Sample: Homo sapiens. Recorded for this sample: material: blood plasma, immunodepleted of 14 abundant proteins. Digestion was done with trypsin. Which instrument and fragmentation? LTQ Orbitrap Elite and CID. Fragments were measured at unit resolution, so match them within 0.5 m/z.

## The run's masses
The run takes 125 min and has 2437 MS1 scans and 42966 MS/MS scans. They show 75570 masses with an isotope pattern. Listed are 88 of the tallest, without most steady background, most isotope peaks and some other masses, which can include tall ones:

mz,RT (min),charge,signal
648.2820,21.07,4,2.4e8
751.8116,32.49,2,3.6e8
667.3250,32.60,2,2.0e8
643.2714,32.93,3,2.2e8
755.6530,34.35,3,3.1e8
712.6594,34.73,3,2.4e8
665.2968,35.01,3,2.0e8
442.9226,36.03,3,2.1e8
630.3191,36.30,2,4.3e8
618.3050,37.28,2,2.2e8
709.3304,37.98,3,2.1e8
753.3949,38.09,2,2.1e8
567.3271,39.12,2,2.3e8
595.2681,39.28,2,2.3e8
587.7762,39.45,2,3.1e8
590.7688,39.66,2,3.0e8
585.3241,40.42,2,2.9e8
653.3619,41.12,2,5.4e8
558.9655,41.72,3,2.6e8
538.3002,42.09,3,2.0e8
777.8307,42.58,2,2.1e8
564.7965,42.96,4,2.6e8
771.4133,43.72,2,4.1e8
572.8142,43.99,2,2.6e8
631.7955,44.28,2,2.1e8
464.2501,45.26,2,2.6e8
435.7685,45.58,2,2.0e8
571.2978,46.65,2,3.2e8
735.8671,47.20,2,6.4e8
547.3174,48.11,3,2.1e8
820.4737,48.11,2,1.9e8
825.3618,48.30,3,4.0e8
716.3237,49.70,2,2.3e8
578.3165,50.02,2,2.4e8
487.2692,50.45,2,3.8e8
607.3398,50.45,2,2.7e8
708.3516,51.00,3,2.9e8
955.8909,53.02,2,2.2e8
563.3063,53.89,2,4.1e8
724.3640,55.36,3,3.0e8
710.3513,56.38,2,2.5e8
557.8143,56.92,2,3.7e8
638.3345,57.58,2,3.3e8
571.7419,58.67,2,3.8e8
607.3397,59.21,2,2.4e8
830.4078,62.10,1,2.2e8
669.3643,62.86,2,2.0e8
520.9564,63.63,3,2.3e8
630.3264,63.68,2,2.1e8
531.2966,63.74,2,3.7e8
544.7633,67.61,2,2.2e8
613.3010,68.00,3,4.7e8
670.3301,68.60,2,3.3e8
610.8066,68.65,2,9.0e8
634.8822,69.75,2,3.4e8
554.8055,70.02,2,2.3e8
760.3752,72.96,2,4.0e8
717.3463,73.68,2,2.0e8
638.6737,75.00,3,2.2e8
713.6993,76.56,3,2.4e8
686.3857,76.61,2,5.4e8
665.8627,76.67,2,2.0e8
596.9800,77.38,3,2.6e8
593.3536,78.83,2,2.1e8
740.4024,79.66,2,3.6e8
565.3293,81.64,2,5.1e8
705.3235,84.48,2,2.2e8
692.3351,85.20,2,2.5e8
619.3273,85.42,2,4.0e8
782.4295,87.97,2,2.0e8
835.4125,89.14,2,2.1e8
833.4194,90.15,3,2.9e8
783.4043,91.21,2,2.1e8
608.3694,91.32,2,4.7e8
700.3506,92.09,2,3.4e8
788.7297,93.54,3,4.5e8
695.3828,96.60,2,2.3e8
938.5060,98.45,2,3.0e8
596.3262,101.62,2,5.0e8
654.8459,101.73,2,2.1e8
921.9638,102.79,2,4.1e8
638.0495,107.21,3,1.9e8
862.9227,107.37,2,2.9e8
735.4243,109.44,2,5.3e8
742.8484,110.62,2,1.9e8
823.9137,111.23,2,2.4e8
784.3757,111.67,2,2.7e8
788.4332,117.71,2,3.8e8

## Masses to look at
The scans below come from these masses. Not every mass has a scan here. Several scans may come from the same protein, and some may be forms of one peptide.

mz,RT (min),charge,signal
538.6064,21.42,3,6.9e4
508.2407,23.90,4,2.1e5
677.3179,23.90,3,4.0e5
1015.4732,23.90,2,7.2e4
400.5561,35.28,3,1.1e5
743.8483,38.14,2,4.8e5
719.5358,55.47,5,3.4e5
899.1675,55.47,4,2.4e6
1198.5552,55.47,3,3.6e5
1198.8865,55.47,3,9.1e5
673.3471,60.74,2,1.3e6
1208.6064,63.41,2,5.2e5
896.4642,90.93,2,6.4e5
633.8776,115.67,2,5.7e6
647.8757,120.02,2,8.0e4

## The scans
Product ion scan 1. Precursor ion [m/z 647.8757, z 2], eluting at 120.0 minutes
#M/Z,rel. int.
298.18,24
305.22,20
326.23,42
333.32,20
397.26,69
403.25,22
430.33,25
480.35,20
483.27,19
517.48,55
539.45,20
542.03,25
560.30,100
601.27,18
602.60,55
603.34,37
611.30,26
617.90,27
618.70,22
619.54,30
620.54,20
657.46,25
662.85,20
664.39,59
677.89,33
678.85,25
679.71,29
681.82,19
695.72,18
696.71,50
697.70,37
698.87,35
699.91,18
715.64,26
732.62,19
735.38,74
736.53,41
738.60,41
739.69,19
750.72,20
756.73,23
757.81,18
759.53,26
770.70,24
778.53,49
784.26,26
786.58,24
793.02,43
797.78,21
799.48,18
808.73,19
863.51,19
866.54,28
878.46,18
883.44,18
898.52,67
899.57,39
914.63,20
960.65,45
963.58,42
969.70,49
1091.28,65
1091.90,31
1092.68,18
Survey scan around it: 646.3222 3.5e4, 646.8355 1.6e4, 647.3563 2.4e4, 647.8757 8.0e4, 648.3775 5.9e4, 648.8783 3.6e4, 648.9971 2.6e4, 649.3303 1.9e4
Marked peaks: 430.33 [y4+]; 517.48 [y5+ +S]; 664.39 [y6+ +F]; 735.38 [y7+ +A]; 898.52 [y8+ +Y]; 969.70 [y9+ +A]; 542.03 [y10++ +L]; 326.23 [b3+ +[Formyl]-ALL]; 397.26 [b4+ +A]; 560.30 [b5+ +Y]; 778.53 [b7+ +AF]; 298.18 [a3+]; 736.53 [y7+ iso1]; 899.57 [y8+ iso1]
What it could be:
  [Formyl]-ALLAYAFSLLGK, probability 85%
Protein: Pregnancy zone protein (PZP, P20742)

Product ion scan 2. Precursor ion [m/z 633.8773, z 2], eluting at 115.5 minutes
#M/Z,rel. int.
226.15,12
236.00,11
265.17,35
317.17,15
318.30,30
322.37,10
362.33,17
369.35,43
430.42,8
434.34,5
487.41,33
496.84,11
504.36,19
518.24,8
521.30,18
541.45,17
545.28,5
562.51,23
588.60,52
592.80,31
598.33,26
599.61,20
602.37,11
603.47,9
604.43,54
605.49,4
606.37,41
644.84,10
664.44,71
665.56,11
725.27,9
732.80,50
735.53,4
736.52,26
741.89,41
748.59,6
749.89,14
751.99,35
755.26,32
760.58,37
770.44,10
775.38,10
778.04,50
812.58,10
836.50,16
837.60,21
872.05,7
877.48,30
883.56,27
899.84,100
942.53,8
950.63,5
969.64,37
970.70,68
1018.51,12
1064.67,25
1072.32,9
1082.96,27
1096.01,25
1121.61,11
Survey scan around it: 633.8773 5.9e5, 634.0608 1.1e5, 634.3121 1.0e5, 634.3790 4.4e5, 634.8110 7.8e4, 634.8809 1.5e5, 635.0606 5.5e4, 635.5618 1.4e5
Against scan 1, this peptide measures about 28.00 Da lighter. Shared peaks include scan 1's y4+, y6+, y7+ and y9+. Moved by the same mass: scan 1's b4+ to 369.35.
Marked peaks: 317.17 [y3+ +LGK]; 430.42 [y4+ +L]; 664.44 [y6+ +FS]; 735.53 [y7+ +A]; 969.64 [y9+ +AY]; 369.35 [b4+]; 837.60 [b8+]; 950.63 [b9+ +L]; 1064.67 [y10-H2O+]; 504.36 [a5+]; 665.56 [y6+ iso1]
What it could be:
  ALLAYAFSLLGK, probability 99%
Protein: Pregnancy zone protein (PZP, P20742)

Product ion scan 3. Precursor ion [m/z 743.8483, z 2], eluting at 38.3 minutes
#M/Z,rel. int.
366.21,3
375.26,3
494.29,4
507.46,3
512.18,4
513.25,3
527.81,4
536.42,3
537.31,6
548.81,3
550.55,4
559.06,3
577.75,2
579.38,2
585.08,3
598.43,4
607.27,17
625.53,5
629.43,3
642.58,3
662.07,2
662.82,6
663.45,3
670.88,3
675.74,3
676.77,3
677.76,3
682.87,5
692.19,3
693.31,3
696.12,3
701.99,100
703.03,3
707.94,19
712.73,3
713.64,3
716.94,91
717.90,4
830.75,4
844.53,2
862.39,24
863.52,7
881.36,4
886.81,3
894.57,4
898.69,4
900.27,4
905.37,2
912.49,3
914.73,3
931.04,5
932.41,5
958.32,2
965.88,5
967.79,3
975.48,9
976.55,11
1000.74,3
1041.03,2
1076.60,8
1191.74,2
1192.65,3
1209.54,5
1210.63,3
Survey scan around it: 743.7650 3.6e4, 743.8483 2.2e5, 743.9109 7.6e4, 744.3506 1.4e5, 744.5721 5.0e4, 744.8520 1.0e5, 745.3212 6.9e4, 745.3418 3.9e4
Marked peaks: 537.31 [y5+]; 862.39 [y8+ +PVE]; 975.48 [y9+ +L]; 512.18 [b5+]; 1209.54 [b12+]; 494.29 [b5-H2O+]; 607.27 [b6-H2O+]; 932.41 [b9-H2O+]; 863.52 [y8+ iso1]; 1210.63 [b12+ iso1]
What it could be:
  [Formyl]-SGTHTLPVESGDMK, probability 75%
  S[Formyl]GTHTLPVESGDMK, probability 5%
Too few site-determining ions to place the modification firmly.
Protein: Pregnancy zone protein (PZP, P20742), if the peptide is right

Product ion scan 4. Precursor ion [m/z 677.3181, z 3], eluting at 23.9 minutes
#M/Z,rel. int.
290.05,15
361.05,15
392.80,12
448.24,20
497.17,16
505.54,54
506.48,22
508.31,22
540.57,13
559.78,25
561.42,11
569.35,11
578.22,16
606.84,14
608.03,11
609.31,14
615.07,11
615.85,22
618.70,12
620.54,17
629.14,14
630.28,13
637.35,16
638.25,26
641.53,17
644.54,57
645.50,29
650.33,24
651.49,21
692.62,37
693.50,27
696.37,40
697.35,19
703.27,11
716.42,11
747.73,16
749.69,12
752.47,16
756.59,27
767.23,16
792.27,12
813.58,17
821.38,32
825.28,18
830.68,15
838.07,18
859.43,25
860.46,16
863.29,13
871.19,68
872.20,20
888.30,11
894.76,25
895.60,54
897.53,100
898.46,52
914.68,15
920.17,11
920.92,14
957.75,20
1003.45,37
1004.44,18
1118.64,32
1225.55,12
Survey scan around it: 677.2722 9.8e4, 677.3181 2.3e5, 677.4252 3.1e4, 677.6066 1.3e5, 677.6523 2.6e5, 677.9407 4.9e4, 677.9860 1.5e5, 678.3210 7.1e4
Marked peaks: 508.31 [y4+]; 609.31 [y5+ +T]; 696.37 [y6+ +S]; 859.43 [y7+ +Y]; 1003.45 [y9+ +GS]; 1118.64 [y10+ +D]; 559.78 [y10++]; 692.62 [y12++ +HQ]; 756.59 [y13++ +K]; 838.07 [y14++ +Y]; 392.80 [b6++]; 505.54 [b8-H2O++]; 697.35 [y6+ iso1]; 860.46 [y7+ iso1]; 1004.44 [y9+ iso1]
What it could be:
  QLNYKHQDGSYSTFGER, probability 99%
Protein: Pregnancy zone protein (PZP, P20742)

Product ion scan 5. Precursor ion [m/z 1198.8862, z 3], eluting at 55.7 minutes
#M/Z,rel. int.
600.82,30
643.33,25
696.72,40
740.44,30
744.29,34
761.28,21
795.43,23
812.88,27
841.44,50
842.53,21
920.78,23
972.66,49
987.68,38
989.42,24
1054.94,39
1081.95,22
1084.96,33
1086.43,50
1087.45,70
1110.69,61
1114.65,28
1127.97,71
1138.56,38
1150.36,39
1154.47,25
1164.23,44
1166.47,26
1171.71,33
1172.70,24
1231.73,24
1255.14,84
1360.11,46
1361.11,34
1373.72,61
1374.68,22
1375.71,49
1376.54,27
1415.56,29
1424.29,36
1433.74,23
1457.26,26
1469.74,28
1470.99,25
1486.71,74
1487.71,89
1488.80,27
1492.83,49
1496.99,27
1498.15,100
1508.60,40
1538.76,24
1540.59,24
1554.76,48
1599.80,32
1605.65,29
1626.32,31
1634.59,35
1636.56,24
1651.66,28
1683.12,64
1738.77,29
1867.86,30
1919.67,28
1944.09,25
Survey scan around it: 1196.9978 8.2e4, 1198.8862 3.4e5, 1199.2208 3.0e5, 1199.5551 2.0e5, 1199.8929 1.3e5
Marked peaks: 740.44 [y6+]; 841.44 [y7+ +T]; 1114.65 [y9+ +C[Carbamidomethyl]I]; 1171.71 [y10+ +G]; 1373.72 [y12+ +SN[Deamidated]]; 1487.71 [y13+ +N]; 1944.09 [y17+]; 972.66 [y17++]; 1110.69 [y19++ +EF]; 1255.14 [y21++ +C[Carbamidomethyl]E]; 1496.99 [y25++]; 1554.76 [y26++ +D]; 987.68 [b8+]; 1086.43 [b9+ +V]; 1375.71 [b11+ +C[Carbamidomethyl]E]; 1651.66 [b13+ +EF]; 1738.77 [b14+ +S]; 1054.94 [b17++ +QQL]; 1605.65 [b27++]; 1150.36 [b29+++ +HT]; 1469.74 [y13-H2O+]; 1486.71 [b12-H2O+]; 989.42 [b16-NH3++ or b16-H2O++]; 842.53 [y7+ iso1]; 1172.70 [y10+ iso1]; 1374.68 [y12+ iso1]; 1376.54 [b11+ iso1]; 1488.80 [y13+ iso1]
What it could be:
  VLNC[Carbamidomethyl]DKQEVC[Carbamidomethyl]EEFSQQLNSN[Deamidated]GC[Carbamidomethyl]ITQQVHTK, probability 70%
  VLNC[Carbamidomethyl]DKQEVC[Carbamidomethyl]EEFSQ[Deamidated]QLNSNGC[Carbamidomethyl]ITQQVHTK, probability 15%
  VLNC[Carbamidomethyl]DKQEVC[Carbamidomethyl]EEFSQQ[Deamidated]LNSNGC[Carbamidomethyl]ITQQVHTK, probability 5%
  VLNC[Carbamidomethyl]DKQEVC[Carbamidomethyl]EEFSQQLN[Deamidated]SNGC[Carbamidomethyl]ITQQVHTK, probability 5%
Too few site-determining ions to place the modification firmly.
Protein: Pregnancy zone protein (PZP, P20742)

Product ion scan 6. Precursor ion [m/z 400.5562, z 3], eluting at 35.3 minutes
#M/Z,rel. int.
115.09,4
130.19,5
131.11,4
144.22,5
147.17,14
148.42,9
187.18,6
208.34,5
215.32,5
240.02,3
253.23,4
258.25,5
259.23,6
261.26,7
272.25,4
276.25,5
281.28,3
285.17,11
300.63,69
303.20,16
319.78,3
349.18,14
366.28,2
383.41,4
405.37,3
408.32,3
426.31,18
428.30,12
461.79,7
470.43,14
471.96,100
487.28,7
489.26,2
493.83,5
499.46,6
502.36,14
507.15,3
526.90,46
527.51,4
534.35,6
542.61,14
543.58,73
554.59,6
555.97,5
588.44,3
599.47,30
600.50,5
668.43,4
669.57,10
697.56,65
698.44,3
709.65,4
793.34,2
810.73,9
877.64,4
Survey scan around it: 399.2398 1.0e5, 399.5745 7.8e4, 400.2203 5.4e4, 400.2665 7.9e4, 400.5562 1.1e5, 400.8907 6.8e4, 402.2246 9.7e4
Marked peaks: 261.26 [y2+ +EI]; 487.28 [y4+ +PE]; 300.63 [b5++]; 810.73 [b7+ +LP]; 470.43 [b8++ +E]
What it could be:
  ETLQKLPEEI, probability 45%
Protein: Mannosyl-oligosaccharide 1,2-alpha-mannosidase IA (MAN1A1, P33908), if the peptide is right

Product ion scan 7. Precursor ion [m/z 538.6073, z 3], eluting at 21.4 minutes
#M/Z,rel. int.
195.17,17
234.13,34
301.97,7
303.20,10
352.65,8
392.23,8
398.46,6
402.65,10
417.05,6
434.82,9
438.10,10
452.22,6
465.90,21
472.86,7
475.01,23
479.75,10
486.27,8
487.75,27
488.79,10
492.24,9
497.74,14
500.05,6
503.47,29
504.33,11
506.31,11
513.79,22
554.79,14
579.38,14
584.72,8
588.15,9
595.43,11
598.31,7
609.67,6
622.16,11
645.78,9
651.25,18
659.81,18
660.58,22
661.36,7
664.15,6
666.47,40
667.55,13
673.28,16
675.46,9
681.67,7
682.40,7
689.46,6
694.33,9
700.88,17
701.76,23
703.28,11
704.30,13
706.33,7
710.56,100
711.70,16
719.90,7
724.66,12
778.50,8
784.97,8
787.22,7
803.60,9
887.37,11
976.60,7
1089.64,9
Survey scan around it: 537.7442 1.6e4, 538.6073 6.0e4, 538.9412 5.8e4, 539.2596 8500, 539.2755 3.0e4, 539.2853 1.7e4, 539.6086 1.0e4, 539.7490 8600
Marked peaks: 503.47 [y4+]; 666.47 [y5+ +Y]; 803.60 [y6+ +H]; 438.10 [y7++ +A]; 595.43 [y10++ +TIT]; 659.81 [y11++ +E]; 710.56 [y12++ +T]; 195.17 [b2+ +GH]; 475.01 [b9++]; 486.27 [y4-NH3+]; 465.90 [b9-H2O++]; 504.33 [y4+ iso1]; 667.55 [y5+ iso1]
What it could be:
  GHTETITAHYTLNR, probability 99%
Protein: Pregnancy zone protein (PZP, P20742)

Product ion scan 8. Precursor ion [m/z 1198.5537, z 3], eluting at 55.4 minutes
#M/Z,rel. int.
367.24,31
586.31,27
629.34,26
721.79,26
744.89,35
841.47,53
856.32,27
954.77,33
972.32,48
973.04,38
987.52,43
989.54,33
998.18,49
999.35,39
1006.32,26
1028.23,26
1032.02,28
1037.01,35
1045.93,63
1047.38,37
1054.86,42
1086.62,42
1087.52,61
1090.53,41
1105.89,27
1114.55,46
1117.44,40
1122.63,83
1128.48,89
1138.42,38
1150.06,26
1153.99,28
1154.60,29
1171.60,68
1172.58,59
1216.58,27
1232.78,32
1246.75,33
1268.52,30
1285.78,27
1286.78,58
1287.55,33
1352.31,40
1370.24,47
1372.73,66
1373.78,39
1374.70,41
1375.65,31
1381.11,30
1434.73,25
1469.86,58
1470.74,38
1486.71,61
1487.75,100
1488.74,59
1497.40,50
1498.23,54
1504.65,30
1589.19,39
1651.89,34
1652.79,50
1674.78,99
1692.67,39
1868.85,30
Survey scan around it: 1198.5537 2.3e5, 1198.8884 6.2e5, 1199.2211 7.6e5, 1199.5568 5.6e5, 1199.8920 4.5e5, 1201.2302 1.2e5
Marked peaks: 841.47 [y7+]; 1114.55 [y9+ +C[Carbamidomethyl]I]; 1171.60 [y10+ +G]; 586.31 [y10++]; 1285.78 [y11+ +N]; 1372.73 [y12+ +S]; 1486.71 [y13+ +N]; 972.32 [y17++]; 987.52 [b8+]; 1086.62 [b9+ +V]; 1504.65 [b12+ +C[Carbamidomethyl]EE]; 1054.86 [b17++]; 1150.06 [b29+++]; 1154.60 [y10-NH3+]; 998.18 [b16++ or y25+++]; 1172.58 [y10+ iso1]; 1373.78 [y12+ iso1]
What it could be:
  VLNC[Carbamidomethyl]DKQEVC[Carbamidomethyl]EEFSQQLNSNGC[Carbamidomethyl]ITQQVHTK, probability 90%
Protein: Pregnancy zone protein (PZP, P20742)

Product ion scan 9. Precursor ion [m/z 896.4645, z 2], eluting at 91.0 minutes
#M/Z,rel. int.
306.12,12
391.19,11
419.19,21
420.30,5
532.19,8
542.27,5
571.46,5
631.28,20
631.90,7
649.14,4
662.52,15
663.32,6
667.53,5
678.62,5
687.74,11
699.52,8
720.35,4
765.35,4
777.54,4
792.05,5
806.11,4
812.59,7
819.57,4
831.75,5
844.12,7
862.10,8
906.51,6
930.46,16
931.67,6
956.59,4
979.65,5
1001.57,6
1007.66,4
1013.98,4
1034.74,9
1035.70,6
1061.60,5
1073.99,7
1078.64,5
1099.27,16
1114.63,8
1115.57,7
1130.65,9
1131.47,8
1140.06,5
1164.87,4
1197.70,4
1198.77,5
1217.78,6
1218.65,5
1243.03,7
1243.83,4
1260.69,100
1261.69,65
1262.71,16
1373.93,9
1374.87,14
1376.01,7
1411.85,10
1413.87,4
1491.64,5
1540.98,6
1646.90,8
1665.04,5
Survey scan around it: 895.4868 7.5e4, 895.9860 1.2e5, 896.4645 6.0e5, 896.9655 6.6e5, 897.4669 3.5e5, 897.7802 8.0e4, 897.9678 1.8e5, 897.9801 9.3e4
Marked peaks: 662.52 [y6+]; 777.54 [y7+ +D]; 906.51 [y8+ +E]; 1034.74 [y9+ +K]; 1260.69 [y11+ +PE]; 631.28 [y11++]; 1373.93 [y12+ +L]; 687.74 [y12++]; 306.12 [b2+ +[Formyl]-YN]; 419.19 [b3+ +I]; 532.19 [b4+ +L]; 1130.65 [b9+]; 1217.78 [b10+ +S]; 391.19 [a3+]; 420.30 [b3+ iso1]; 1035.70 [y9+ iso1]; 1131.47 [b9+ iso1]; 1218.65 [b10+ iso1]; 1261.69 [y11+ iso1]
What it could be:
  [Formyl]-YNILPEKEDSPFALK, probability 85%
Protein: Pregnancy zone protein (PZP, P20742)

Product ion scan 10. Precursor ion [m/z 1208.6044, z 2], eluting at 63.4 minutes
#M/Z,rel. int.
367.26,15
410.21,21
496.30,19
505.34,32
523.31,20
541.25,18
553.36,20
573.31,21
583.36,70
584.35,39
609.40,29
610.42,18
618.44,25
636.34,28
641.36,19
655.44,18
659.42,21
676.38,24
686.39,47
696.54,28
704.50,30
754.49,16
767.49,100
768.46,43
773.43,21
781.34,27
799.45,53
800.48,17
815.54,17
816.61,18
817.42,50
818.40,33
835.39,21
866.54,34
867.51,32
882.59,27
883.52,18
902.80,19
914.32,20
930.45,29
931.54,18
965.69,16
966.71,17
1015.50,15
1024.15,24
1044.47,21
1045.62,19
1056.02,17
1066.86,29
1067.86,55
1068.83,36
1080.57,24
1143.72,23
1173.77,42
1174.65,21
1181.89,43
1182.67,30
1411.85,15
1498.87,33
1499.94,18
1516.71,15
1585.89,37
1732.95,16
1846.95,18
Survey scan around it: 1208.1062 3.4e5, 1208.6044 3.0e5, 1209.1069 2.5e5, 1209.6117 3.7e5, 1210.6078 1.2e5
Marked peaks: 583.36 [y5+]; 696.54 [y6+ +L]; 767.49 [y7+ +A]; 866.54 [y8+ +V]; 965.69 [y9+ +V]; 1066.86 [y10+ +T]; 1181.89 [y11+ +D]; 1411.85 [y13+ +TQ[Deamidated]]; 1498.87 [y14+ +S]; 1585.89 [y15+ +S]; 1732.95 [y16+ +F]; 1846.95 [y18+ +GG]; 1080.57 [y21++ +NAQ]; 553.36 [b5-NH3+]; 609.40 [b6-H2O+]; 768.46 [y7+ iso1]; 1499.94 [y14+ iso1]
What it could be:
  QQNAQGGFSSTQ[Deamidated]DTVVALHALSR, probability 70%
Protein: Pregnancy zone protein (PZP, P20742), if the peptide is right

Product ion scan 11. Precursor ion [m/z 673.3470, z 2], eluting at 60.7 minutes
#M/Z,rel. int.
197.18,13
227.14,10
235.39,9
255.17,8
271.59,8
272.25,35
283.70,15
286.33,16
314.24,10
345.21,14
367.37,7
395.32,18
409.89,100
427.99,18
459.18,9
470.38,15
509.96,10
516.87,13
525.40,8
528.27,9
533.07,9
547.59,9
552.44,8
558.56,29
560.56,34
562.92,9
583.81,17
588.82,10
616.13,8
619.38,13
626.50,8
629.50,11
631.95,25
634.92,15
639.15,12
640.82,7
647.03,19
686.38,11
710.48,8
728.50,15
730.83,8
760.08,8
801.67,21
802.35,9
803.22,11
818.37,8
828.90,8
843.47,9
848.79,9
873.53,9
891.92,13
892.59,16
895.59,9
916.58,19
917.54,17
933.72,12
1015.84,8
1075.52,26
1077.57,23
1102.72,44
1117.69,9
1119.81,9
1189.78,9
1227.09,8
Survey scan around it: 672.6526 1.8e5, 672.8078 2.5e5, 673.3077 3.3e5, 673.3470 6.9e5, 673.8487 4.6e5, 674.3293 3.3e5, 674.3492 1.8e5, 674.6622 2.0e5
Marked peaks: 272.25 [y2+ +PR]; 345.21 [y5++ +NFR]; 818.37 [y6+ +E]; 409.89 [y6++]; 516.87 [y8++ +VD]; 560.56 [y9++ +S]; 227.14 [b2+ +[Formyl]-VV]; 314.24 [b3+ +S]; 528.27 [b5+ +VD]; 255.17 [y2-NH3+]; 395.32 [b4-H2O+]; 639.15 [b6-H2O+]; 286.33 [a3+]
What it could be:
  [Formyl]-VVSVDENFRPR, probability 90%
Protein: Pregnancy zone protein (PZP, P20742)

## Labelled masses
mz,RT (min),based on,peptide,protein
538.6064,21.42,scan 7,GHTETITAHYTLNR,PZP
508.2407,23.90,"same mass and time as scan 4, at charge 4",QLNYKHQDGSYSTFGER,PZP
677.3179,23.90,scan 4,QLNYKHQDGSYSTFGER,PZP
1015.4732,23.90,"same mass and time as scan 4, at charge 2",QLNYKHQDGSYSTFGER,PZP
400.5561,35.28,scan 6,ETLQKLPEEI (only a guess),"MAN1A1, if the peptide is right"
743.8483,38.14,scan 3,[Formyl]-SGTHTLPVESGDMK (uncertain),"PZP, if the peptide is right"
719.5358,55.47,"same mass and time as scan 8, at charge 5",VLNC[Carbamidomethyl]DKQEVC[Carbamidomethyl]EEFSQQLNSNGC[Carbamidomethyl]ITQQVHTK,PZP
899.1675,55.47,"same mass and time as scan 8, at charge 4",VLNC[Carbamidomethyl]DKQEVC[Carbamidomethyl]EEFSQQLNSNGC[Carbamidomethyl]ITQQVHTK,PZP
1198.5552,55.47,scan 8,VLNC[Carbamidomethyl]DKQEVC[Carbamidomethyl]EEFSQQLNSNGC[Carbamidomethyl]ITQQVHTK,PZP
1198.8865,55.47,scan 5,VLNC[Carbamidomethyl]DKQEVC[Carbamidomethyl]EEFSQQLNSN[Deamidated]GC[Carbamidomethyl]ITQQVHTK (site uncertain),PZP
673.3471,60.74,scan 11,[Formyl]-VVSVDENFRPR,PZP
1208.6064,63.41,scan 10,QQNAQGGFSSTQ[Deamidated]DTVVALHALSR (uncertain),"PZP, if the peptide is right"
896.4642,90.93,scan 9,[Formyl]-YNILPEKEDSPFALK,PZP
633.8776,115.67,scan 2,ALLAYAFSLLGK,PZP
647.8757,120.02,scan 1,[Formyl]-ALLAYAFSLLGK,PZP

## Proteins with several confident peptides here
- Scans 1, 2, 4, 5, 7, 8, 9 and 11: 6 peptides of Pregnancy zone protein (PZP, P20742). These scans cover residues 147-157, 274-303, 467-480, 1021-1037, 1154-1165 and 1336-1350 of its 1482 residues. Scans 3 and 10 may belong here too.